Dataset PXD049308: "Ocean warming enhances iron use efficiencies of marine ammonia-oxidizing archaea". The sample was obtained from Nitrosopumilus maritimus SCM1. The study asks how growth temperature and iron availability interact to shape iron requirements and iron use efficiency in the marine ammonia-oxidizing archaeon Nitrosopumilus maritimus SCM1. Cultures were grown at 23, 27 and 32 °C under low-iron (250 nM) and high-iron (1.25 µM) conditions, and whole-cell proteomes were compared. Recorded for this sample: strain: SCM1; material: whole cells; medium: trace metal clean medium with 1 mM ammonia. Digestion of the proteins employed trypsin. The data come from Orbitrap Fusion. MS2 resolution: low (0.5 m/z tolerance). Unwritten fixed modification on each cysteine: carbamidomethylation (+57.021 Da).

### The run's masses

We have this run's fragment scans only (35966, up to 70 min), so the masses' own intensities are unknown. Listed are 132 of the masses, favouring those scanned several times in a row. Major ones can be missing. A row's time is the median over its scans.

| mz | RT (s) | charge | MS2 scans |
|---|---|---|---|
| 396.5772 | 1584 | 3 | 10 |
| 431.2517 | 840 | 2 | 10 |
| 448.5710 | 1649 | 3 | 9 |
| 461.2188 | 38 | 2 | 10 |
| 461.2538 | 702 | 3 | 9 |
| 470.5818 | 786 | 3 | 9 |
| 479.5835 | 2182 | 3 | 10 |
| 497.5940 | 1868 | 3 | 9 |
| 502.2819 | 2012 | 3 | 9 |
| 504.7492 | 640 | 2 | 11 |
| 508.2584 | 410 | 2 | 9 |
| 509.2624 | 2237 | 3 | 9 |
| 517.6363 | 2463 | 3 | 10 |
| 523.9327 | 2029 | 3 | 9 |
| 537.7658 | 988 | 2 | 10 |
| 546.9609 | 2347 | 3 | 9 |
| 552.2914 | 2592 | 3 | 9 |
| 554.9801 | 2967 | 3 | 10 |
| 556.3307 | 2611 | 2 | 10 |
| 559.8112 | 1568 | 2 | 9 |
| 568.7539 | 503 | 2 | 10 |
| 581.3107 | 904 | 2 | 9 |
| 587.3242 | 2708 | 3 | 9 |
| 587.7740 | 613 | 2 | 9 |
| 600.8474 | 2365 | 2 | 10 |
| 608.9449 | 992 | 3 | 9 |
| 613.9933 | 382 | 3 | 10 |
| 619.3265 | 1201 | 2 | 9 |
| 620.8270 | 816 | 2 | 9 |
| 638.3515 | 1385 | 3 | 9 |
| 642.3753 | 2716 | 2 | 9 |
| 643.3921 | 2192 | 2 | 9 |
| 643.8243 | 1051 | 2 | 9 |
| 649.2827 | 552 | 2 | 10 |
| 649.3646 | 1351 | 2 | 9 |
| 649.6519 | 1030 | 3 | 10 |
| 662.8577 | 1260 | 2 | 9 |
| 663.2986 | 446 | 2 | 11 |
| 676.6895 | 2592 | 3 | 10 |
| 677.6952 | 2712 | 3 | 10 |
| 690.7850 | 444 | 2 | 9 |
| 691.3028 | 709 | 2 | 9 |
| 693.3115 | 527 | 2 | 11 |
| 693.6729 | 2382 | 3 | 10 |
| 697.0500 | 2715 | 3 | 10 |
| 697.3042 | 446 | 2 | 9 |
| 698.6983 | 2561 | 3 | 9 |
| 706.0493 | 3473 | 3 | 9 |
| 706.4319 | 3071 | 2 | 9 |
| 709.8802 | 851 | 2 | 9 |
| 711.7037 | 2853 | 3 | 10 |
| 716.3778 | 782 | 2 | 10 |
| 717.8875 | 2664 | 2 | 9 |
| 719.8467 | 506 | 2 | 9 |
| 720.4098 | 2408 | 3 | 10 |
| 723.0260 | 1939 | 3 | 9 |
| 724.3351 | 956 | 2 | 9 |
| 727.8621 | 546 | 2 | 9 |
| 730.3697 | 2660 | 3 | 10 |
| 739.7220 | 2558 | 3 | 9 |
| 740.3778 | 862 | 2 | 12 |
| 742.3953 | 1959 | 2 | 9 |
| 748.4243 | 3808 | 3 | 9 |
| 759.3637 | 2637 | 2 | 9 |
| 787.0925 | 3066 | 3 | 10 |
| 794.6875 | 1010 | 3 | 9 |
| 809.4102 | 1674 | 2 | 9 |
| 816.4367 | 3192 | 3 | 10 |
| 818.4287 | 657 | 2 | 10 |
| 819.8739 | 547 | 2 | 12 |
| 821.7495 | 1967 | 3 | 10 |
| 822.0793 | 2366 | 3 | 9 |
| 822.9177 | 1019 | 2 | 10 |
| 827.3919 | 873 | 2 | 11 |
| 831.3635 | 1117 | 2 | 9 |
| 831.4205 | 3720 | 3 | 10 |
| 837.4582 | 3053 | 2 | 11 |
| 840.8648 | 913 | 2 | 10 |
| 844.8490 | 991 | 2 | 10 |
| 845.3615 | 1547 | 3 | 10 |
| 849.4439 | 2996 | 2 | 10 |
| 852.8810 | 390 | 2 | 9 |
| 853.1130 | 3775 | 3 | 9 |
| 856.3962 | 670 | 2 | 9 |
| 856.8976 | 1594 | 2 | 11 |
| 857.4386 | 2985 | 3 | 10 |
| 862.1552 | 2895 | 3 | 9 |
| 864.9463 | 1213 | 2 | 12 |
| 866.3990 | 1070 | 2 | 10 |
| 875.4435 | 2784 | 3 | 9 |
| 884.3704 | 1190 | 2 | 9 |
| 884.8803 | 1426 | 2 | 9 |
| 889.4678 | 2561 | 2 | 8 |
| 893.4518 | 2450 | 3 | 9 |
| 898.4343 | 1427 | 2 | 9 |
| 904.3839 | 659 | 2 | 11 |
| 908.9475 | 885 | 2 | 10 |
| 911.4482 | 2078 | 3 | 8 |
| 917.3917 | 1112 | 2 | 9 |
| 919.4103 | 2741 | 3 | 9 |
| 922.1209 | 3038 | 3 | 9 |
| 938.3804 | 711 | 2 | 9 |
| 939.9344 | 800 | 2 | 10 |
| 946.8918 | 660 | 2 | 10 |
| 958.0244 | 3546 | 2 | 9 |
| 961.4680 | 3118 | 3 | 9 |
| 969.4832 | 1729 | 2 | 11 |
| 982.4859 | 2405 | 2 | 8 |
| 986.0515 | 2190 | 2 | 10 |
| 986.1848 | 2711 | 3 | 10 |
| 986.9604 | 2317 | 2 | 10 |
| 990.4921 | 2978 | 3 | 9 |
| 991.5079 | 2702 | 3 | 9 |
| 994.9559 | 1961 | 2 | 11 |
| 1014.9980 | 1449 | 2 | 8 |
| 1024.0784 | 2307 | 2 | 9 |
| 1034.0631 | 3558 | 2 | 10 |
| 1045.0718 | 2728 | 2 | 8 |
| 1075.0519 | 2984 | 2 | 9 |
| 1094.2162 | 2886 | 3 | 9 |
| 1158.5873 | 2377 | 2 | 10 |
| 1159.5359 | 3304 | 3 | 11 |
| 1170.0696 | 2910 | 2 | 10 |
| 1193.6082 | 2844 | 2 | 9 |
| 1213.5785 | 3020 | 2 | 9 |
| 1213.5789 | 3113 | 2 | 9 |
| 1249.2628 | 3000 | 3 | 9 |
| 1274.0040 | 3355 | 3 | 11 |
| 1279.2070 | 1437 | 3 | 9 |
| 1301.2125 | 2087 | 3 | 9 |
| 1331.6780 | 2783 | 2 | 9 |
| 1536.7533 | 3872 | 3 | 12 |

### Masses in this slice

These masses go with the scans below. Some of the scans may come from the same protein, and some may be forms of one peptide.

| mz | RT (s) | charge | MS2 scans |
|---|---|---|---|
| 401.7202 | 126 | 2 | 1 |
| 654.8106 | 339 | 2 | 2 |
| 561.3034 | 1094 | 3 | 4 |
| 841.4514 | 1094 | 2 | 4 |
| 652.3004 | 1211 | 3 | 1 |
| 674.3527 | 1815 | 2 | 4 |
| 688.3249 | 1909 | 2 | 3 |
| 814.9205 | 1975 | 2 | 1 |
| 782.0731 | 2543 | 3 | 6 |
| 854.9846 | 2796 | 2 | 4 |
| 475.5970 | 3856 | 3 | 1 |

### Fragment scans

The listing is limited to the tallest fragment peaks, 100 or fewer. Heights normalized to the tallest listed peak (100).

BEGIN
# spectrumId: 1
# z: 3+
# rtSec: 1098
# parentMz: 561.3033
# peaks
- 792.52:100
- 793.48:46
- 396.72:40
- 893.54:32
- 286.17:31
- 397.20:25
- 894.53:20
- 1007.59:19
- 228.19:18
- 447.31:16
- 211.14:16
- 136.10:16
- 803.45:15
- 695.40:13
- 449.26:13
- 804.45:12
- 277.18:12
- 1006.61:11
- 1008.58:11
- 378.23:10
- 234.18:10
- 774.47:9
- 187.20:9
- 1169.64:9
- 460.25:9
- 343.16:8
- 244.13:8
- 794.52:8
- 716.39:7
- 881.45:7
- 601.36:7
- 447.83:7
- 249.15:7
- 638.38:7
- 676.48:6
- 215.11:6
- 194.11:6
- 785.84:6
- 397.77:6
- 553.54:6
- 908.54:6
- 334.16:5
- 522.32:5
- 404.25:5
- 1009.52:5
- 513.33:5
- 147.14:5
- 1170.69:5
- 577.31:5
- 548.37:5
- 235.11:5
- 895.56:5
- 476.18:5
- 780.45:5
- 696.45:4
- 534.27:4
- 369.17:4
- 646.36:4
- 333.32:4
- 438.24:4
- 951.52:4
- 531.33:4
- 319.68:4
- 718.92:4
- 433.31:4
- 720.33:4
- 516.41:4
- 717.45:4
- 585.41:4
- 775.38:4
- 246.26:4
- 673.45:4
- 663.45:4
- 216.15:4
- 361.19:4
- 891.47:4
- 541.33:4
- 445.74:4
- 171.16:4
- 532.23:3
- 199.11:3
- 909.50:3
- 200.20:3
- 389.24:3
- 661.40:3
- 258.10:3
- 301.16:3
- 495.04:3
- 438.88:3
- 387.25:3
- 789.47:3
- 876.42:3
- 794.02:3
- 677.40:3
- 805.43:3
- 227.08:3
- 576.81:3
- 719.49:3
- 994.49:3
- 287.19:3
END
Best hit: VQDGLYLTPGPHAVSK
Confidence: confident
Peaks accounted for: 136.10 is Imm-Y, 147.14 is y1, 211.14 is b2-NH3, 228.19 is b2, 234.18 is y2, 333.32 is y3, 343.16 is b3, 387.25 is y4-NH3, 396.72 is y8^2+, 404.25 is y4, 447.31 is y9^2+, 513.33 is b5, 541.33 is y5, 585.41 is y11^2+, 638.38 is y6, 676.48 is b6, 695.40 is y7, 696.45 is y7 isotope, 774.47 is y8-H2O, 775.38 is y8-H2O isotope, 789.47 is b7, 792.52 is y8, 793.48 is y8 isotope, 893.54 is y9, 894.53 is y9 isotope, 1006.61 is y10, 1169.64 is y11, 1170.69 is y11 isotope

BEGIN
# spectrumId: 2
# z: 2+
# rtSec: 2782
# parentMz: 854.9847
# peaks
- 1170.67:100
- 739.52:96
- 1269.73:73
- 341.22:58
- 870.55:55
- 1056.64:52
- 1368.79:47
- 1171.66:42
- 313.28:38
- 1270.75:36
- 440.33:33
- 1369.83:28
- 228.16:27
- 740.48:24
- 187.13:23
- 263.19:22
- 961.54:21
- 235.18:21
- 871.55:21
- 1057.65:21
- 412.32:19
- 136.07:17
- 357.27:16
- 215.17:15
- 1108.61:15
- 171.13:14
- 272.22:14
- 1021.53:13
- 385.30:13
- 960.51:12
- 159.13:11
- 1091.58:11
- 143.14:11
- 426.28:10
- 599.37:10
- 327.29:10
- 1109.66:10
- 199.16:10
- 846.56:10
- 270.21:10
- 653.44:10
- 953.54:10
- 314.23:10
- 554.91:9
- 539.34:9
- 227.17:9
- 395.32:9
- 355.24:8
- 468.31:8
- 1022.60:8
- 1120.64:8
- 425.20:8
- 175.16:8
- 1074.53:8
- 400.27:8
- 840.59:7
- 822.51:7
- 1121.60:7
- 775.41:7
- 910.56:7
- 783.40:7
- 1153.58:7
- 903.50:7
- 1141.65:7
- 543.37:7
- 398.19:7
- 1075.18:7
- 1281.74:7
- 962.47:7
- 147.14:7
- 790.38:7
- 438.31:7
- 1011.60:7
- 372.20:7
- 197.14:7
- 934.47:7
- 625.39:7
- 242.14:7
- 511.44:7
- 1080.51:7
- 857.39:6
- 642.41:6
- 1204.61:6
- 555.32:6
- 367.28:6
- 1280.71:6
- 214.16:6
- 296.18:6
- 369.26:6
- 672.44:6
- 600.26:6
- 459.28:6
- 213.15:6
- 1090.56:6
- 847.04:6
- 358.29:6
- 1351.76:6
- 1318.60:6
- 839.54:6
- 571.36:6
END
Best hit: VAGIVVNWMPVSALPR
Confidence: confident
Peaks accounted for: 143.14 is a2, 159.13 is Imm-W, 171.13 is b2, 175.16 is y1, 228.16 is b3, 272.22 is y2, 313.28 is a4, 341.22 is b4, 367.28 is y3-H2O, 385.30 is y3, 412.32 is a5, 438.31 is y4-H2O, 440.33 is b5, 511.44 is a6, 539.34 is b6, 543.37 is y5, 642.41 is y6, 653.44 is b7, 739.52 is y7, 740.48 is y7 isotope, 822.51 is b8-NH3, 839.54 is b8, 870.55 is y8, 871.55 is y8 isotope, 953.54 is b9-NH3, 1056.64 is y9, 1057.65 is y9 isotope, 1153.58 is y10-NH3, 1170.67 is y10, 1171.66 is y10 isotope, 1269.73 is y11, 1270.75 is y11 isotope, 1351.76 is y12-NH3, 1368.79 is y12, 1369.83 is y12 isotope

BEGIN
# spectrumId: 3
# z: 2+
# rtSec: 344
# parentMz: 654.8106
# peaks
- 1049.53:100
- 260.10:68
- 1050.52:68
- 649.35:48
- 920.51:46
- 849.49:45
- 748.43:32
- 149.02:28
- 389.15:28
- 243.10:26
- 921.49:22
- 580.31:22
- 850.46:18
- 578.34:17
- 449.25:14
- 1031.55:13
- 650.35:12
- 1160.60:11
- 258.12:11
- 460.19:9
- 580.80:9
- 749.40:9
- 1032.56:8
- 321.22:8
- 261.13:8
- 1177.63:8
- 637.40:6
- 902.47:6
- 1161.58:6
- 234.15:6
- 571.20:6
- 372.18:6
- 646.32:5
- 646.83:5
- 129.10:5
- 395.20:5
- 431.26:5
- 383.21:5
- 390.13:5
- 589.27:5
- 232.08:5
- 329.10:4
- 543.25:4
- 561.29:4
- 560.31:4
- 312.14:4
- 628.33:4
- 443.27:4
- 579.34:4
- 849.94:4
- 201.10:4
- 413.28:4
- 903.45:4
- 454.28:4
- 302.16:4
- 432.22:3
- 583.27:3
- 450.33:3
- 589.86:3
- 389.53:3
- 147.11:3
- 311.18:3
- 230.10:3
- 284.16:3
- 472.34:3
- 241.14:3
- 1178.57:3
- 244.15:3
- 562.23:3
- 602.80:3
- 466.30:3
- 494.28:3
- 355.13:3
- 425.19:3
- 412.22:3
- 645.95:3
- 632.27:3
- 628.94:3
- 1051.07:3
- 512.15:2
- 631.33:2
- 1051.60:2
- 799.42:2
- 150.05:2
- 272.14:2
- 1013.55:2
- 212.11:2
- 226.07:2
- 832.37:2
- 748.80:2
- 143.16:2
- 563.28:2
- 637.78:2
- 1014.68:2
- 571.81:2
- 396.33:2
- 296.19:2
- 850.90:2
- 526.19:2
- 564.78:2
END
Best hit: MQEATVAEQSSK
Confidence: confident
Peaks accounted for: 129.10 is y1-H2O, 147.11 is y1, 232.08 is a2, 234.15 is y2, 243.10 is b2-NH3, 260.10 is b2, 321.22 is y3, 372.18 is b3-NH3, 389.15 is b3, 431.26 is y4-H2O, 443.27 is b4-NH3, 449.25 is y4, 450.33 is y4 isotope, 460.19 is b4, 543.25 is b5-H2O, 560.31 is y5-H2O, 578.34 is y5, 579.34 is y5 isotope, 580.31 is y11-H2O^2+, 631.33 is y6-H2O, 649.35 is y6, 650.35 is y6 isotope, 748.43 is y7, 849.49 is y8, 902.47 is y9-H2O, 920.51 is y9, 921.49 is y9 isotope, 1031.55 is y10-H2O, 1049.53 is y10, 1050.52 is y10 isotope, 1160.60 is y11-NH3, 1161.58 is y11-NH3 isotope, 1177.63 is y11, 1178.57 is y11 isotope

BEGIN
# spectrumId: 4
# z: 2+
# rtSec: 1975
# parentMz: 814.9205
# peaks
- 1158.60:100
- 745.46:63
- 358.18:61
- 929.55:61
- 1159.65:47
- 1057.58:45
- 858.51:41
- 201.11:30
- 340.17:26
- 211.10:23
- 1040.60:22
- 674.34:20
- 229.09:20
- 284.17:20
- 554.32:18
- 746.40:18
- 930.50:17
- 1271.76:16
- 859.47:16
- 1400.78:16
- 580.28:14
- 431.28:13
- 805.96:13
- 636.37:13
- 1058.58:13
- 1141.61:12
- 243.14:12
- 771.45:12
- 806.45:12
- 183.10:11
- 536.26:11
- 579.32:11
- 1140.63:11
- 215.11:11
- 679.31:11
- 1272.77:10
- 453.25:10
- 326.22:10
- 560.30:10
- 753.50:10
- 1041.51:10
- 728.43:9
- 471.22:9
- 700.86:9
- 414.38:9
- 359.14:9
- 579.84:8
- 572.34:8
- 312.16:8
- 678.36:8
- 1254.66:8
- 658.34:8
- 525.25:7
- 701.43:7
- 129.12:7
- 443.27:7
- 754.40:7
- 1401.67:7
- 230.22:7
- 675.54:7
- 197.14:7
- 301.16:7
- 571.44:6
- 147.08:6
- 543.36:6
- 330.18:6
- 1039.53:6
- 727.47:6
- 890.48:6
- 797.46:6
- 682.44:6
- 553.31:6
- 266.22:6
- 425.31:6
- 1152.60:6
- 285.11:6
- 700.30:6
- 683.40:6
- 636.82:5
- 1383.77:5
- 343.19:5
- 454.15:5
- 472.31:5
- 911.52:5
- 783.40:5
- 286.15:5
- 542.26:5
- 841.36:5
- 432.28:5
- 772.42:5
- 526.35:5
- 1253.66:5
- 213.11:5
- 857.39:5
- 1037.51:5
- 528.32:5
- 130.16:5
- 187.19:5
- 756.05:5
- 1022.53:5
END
Best hit: EVEITQAIANEFHK
Confidence: confident
Peaks accounted for: 129.12 is y1-H2O, 147.08 is y1, 201.11 is a2, 211.10 is b2-H2O, 229.09 is b2, 266.22 is y2-H2O, 284.17 is y2, 330.18 is a3, 340.17 is b3-H2O, 358.18 is b3, 359.14 is b3 isotope, 431.28 is y3, 432.28 is y3 isotope, 443.27 is a4, 453.25 is b4-H2O, 471.22 is b4, 542.26 is y4-H2O, 543.36 is y4-NH3, 554.32 is b5-H2O, 560.30 is y4, 572.34 is b5, 579.84 is y10^2+, 636.37 is y11^2+, 674.34 is y5, 675.54 is y5 isotope, 682.44 is b6-H2O, 700.30 is b6, 700.86 is y12^2+, 727.47 is y6-H2O, 728.43 is y6-NH3, 745.46 is y6, 746.40 is y6 isotope, 753.50 is b7-H2O, 771.45 is b7, 772.42 is b7 isotope, 805.96 is p-H2O^2+, 841.36 is y7-NH3, 858.51 is y7, 859.47 is y7 isotope, 911.52 is y8-H2O, 929.55 is y8, 930.50 is y8 isotope, 1039.53 is y9-H2O, 1040.60 is y9-NH3, 1041.51 is y9-NH3 isotope, 1057.58 is y9, 1058.58 is y9 isotope, 1140.63 is y10-H2O, 1141.61 is y10-NH3, 1158.60 is y10, 1159.65 is y10 isotope, 1253.66 is y11-H2O, 1254.66 is y11-NH3, 1271.76 is y11, 1272.77 is y11 isotope, 1383.77 is y12-NH3, 1400.78 is y12, 1401.67 is y12 isotope

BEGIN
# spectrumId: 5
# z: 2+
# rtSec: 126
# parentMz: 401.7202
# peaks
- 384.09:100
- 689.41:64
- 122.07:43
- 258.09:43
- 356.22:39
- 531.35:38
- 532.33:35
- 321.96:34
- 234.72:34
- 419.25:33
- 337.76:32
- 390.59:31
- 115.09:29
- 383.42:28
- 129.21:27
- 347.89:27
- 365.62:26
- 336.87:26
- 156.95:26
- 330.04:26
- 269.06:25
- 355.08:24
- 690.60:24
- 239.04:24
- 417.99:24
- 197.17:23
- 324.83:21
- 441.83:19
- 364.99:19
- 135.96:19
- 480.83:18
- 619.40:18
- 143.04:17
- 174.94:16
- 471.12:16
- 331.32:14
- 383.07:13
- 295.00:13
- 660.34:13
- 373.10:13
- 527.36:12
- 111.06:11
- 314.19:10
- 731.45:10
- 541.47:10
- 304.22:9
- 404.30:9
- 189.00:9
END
Best hit: AAEIAAEK
Confidence: confident
Peaks accounted for: 115.09 is a2, 143.04 is b2, 527.36 is b6, 531.35 is y5, 660.34 is y6, 731.45 is y7

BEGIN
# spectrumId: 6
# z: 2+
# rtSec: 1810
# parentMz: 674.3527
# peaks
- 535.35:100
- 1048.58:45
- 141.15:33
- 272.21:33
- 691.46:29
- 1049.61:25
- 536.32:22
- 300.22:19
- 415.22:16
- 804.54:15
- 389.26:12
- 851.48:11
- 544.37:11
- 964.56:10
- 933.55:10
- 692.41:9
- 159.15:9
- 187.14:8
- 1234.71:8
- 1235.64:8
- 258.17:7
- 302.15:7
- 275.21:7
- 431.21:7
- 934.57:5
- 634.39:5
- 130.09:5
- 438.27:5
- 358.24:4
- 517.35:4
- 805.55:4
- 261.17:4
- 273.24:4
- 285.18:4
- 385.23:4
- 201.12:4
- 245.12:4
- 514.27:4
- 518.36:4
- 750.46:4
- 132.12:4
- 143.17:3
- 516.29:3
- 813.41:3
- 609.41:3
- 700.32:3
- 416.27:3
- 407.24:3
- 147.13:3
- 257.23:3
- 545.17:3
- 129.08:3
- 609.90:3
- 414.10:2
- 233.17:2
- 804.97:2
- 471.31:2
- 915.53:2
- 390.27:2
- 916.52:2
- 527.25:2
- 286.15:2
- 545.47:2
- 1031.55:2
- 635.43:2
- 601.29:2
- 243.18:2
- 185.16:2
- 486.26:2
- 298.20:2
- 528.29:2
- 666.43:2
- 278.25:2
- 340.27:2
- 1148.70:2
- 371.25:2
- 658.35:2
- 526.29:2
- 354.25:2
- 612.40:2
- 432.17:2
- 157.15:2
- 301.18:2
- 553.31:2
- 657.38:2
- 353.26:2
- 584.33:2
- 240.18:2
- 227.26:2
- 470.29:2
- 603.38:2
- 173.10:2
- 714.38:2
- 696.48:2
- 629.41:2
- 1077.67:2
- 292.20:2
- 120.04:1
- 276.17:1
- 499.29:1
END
Best hit: IWDELGVPYQK
Confidence: confident
Peaks accounted for: 129.08 is y1-H2O, 130.09 is y1-NH3, 147.13 is y1, 159.15 is Imm-W, 257.23 is y2-H2O, 258.17 is y2-NH3, 272.21 is a2, 275.21 is y2, 300.22 is b2, 415.22 is b3, 416.27 is b3 isotope, 438.27 is y3, 516.29 is a4, 517.35 is y4-H2O, 535.35 is y4, 536.32 is y4 isotope, 544.37 is b4, 634.39 is y5, 635.43 is y5 isotope, 657.38 is b5, 691.46 is y6, 692.41 is y6 isotope, 714.38 is b6, 804.54 is y7, 813.41 is b7, 915.53 is y8-H2O, 933.55 is y8, 934.57 is y8 isotope, 1031.55 is y9-NH3, 1048.58 is y9, 1049.61 is y9 isotope, 1234.71 is y10

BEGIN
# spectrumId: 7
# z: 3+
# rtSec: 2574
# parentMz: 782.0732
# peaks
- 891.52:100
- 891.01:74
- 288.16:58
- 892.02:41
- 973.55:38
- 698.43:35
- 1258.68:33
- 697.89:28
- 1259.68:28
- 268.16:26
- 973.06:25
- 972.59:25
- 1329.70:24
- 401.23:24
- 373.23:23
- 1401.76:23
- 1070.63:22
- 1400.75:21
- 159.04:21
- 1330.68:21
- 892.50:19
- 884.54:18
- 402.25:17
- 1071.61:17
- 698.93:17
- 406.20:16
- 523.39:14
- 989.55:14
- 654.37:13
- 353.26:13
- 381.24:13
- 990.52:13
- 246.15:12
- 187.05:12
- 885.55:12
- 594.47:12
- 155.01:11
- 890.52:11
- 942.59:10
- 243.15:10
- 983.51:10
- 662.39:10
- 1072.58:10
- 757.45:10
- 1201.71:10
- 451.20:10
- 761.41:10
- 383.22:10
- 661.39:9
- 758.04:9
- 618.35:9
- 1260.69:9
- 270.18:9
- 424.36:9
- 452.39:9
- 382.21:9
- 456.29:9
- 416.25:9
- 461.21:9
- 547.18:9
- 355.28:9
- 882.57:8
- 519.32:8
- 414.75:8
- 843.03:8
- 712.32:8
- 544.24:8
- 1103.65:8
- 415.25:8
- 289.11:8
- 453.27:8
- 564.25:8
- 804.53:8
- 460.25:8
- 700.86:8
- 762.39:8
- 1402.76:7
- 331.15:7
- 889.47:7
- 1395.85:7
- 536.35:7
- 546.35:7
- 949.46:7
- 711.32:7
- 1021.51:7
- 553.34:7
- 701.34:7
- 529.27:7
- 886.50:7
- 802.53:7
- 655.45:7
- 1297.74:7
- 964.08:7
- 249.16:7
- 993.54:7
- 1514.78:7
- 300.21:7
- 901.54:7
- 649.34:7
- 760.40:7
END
Best hit: TGEIYPGLIAAGMSVTETHGLAR
Confidence: confident
Peaks accounted for: 159.04 is b2, 246.15 is y2, 270.18 is b3-H2O, 288.16 is b3, 373.23 is a4, 383.22 is b4-H2O, 401.23 is b4, 416.25 is y4, 546.35 is b5-H2O, 553.34 is y5, 564.25 is b5, 654.37 is y6, 655.45 is y6 isotope, 661.39 is b6, 700.86 is y14^2+, 757.45 is y15^2+, 884.54 is y8, 885.55 is y8 isotope, 891.01 is y18^2+, 972.59 is y19^2+, 983.51 is y9, 993.54 is b20^2+, 1070.63 is y10, 1071.61 is y10 isotope, 1201.71 is y11, 1258.68 is y12, 1259.68 is y12 isotope, 1329.70 is y13, 1330.68 is y13 isotope, 1400.75 is y14, 1401.76 is y14 isotope

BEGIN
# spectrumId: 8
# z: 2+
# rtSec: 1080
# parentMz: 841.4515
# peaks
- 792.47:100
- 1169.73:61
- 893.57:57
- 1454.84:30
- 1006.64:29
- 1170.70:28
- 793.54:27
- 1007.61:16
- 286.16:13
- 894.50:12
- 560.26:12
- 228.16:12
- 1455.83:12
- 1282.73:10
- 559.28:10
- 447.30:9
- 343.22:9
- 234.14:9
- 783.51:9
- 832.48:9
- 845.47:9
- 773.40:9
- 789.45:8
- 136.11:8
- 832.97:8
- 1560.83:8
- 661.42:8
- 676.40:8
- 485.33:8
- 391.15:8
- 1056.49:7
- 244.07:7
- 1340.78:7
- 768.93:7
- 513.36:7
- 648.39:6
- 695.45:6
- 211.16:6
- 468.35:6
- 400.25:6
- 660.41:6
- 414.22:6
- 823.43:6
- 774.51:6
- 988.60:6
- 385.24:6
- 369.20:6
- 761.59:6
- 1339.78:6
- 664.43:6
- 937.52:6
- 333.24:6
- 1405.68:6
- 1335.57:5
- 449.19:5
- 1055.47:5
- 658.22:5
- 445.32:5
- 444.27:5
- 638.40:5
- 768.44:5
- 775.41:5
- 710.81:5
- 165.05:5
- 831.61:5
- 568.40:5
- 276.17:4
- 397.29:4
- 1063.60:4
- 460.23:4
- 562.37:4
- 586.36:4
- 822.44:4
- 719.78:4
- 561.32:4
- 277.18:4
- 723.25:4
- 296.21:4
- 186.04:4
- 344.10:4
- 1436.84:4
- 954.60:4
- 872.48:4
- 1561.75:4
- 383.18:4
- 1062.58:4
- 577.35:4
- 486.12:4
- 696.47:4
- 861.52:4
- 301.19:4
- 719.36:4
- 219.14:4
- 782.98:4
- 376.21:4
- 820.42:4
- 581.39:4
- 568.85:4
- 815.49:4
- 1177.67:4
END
The same neutral mass as scan 1, in a different charge state and at about the same time. Shared peaks include that scan's y3, y6, y7, y8, y9, y9^2+, y10 and y11.
Best hit: VQDGLYLTPGPHAVSK
Confidence: confident
Peaks accounted for: 136.11 is Imm-Y, 211.16 is b2-NH3, 228.16 is b2, 234.14 is y2, 333.24 is y3, 343.22 is b3, 383.18 is b4-NH3, 400.25 is b4, 447.30 is y9^2+, 485.33 is a5, 513.36 is b5, 638.40 is y6, 648.39 is a6, 676.40 is b6, 695.45 is y7, 789.45 is b7, 792.47 is y8, 793.54 is y8 isotope, 832.48 is p-H2O^2+, 872.48 is b8-H2O, 893.57 is y9, 894.50 is y9 isotope, 988.60 is y10-H2O, 1006.64 is y10, 1007.61 is y10 isotope, 1169.73 is y11, 1170.70 is y11 isotope, 1282.73 is y12, 1339.78 is y13, 1436.84 is y14-H2O, 1454.84 is y14, 1455.83 is y14 isotope

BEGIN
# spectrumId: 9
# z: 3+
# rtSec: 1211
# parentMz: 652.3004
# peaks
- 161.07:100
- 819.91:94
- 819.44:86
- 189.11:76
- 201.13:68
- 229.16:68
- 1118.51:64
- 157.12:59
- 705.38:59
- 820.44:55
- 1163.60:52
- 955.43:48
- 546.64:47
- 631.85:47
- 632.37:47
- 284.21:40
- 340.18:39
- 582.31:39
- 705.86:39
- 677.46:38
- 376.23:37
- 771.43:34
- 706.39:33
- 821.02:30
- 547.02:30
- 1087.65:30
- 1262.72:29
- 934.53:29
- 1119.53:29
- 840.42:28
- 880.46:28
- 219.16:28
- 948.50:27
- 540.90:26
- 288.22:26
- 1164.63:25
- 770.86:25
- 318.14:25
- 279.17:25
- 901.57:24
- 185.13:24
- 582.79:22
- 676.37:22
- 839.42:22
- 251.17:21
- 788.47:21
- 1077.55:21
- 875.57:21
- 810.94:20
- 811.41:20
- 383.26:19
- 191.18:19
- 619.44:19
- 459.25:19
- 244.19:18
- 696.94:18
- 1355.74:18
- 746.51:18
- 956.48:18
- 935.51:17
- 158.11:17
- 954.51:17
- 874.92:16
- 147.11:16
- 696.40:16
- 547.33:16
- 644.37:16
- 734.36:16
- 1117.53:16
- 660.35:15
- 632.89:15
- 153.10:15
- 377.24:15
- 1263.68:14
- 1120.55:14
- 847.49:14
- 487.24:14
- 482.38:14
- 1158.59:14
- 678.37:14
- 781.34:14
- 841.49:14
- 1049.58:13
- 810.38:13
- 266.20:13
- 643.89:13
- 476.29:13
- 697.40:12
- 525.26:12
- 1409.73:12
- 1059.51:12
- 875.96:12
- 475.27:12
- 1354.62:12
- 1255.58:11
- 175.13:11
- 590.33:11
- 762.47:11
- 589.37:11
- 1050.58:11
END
Best hit: GMEPMFVNDGEEHVVHK
Confidence: confident
Peaks accounted for: 147.11 is y1, 161.07 is a2, 189.11 is b2, 266.20 is y2-H2O, 284.21 is y2, 318.14 is b3, 383.26 is y3, 482.38 is y4, 525.26 is y9^2+, 546.64 is y14^3+, 582.31 is y10^2+, 619.44 is y5, 631.85 is y11^2+, 705.38 is y12^2+, 770.86 is y13^2+, 819.44 is y14^2+, 934.53 is y8, 935.51 is y8 isotope, 1049.58 is y9, 1050.58 is y9 isotope, 1163.60 is y10, 1164.63 is y10 isotope, 1262.72 is y11, 1263.68 is y11 isotope, 1409.73 is y12

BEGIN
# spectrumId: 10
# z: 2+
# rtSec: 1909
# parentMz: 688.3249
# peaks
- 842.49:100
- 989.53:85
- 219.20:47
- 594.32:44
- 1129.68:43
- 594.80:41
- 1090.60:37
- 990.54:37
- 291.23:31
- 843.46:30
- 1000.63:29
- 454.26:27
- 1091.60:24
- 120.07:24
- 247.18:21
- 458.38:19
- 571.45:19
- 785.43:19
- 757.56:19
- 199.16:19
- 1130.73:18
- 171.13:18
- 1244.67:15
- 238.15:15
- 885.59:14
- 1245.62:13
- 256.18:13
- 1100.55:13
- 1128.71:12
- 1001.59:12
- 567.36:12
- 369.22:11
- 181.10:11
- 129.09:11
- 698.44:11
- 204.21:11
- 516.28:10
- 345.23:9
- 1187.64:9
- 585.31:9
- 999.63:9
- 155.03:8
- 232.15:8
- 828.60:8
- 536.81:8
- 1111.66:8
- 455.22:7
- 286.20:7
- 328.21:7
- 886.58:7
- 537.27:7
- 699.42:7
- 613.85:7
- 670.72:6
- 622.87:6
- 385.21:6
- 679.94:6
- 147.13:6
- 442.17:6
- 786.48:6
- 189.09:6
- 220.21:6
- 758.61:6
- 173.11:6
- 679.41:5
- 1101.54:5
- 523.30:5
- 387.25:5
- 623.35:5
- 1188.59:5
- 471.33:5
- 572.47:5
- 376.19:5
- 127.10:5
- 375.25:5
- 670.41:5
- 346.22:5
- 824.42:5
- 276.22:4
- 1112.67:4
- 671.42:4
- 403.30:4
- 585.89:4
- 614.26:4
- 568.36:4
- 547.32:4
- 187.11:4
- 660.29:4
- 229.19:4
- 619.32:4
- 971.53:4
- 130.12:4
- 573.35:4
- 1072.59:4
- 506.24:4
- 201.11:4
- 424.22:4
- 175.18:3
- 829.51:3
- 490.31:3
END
Best hit: MGPTFGSMLYSGK
Confidence: confident
Peaks accounted for: 120.07 is Imm-F, 129.09 is y1-H2O, 147.13 is y1, 171.13 is b2-H2O, 187.11 is y2-NH3, 189.09 is b2, 204.21 is y2, 286.20 is b3, 291.23 is y3, 369.22 is b4-H2O, 387.25 is b4, 454.26 is y4, 455.22 is y4 isotope, 506.24 is a5, 516.28 is b5-H2O, 536.81 is y10-H2O^2+, 567.36 is y5, 568.36 is y5 isotope, 585.31 is y11-H2O^2+, 594.32 is y11^2+, 622.87 is y12^2+, 660.29 is b7-H2O, 679.41 is p-H2O^2+, 698.44 is y6, 785.43 is y7, 786.48 is y7 isotope, 824.42 is y8-H2O, 842.49 is y8, 843.46 is y8 isotope, 971.53 is y9-H2O, 989.53 is y9, 990.54 is y9 isotope, 1072.59 is y10-H2O, 1090.60 is y10, 1091.60 is y10 isotope, 1187.64 is y11, 1188.59 is y11 isotope, 1244.67 is y12, 1245.62 is y12 isotope

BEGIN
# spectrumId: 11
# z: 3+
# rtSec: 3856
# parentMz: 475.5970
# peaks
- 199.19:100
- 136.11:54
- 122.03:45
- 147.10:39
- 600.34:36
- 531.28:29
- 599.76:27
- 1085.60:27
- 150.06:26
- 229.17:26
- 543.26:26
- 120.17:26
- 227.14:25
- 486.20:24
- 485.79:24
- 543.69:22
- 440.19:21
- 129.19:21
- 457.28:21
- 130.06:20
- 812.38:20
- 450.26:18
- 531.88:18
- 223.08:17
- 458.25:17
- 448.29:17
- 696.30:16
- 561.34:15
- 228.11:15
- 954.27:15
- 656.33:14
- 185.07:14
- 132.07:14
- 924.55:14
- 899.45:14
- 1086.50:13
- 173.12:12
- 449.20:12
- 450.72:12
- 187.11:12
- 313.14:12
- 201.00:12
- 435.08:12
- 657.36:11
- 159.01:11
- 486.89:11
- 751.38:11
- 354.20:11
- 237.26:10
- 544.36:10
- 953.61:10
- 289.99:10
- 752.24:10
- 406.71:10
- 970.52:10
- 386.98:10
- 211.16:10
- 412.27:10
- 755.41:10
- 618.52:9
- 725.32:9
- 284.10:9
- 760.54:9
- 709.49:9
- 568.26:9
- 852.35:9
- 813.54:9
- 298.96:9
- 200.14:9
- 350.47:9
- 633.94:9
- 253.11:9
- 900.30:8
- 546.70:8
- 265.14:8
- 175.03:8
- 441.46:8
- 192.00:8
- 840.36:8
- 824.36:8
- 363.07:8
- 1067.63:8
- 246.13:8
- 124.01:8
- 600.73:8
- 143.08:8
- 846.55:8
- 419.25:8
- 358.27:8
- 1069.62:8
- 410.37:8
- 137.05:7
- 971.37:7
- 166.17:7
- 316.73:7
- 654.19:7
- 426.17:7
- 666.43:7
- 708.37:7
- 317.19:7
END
Best hit: IIIDASGHDSVAVK
Confidence: confident
Peaks accounted for: 147.10 is y1, 199.19 is a2, 227.14 is b2, 229.17 is y2-NH3, 246.13 is y2, 317.19 is y3, 406.71 is y8^2+, 450.26 is y9^2+, 485.79 is y10^2+, 543.26 is y11^2+, 599.76 is y12^2+, 618.52 is y6, 656.33 is y13^2+, 755.41 is y7, 812.38 is y8, 813.54 is y8 isotope, 899.45 is y9, 900.30 is y9 isotope, 970.52 is y10, 971.37 is y10 isotope, 1085.60 is y11, 1086.50 is y11 isotope

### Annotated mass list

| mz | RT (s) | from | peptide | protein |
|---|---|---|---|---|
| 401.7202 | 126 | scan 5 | AAEIAAEK | thi4 |
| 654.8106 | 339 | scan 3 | MQEATVAEQSSK | thi4 |
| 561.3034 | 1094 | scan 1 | VQDGLYLTPGPHAVSK | thi4 |
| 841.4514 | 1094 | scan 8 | VQDGLYLTPGPHAVSK | thi4 |
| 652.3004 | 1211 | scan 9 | GMEPMFVNDGEEHVVHK | thi4 |
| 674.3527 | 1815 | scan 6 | IWDELGVPYQK | thi4 |
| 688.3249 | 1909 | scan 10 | MGPTFGSMLYSGK | thi4 |
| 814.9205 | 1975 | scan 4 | EVEITQAIANEFHK | thi4 |
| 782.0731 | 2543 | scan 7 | TGEIYPGLIAAGMSVTETHGLAR | thi4 |
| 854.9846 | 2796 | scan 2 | VAGIVVNWMPVSALPR | thi4 |
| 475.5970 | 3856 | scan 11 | IIIDASGHDSVAVK | thi4 |

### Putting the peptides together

- Scans 1, 2, 3, 4, 5, 6, 7, 8, 9, 10 and 11: 10 peptides of Thiamine thiazole synthase (thi4, A9A485). These scans cover residues 1-12, 19-32, 97-123, 151-166, 180-193, 205-257 and 259-266 of its 272 residues.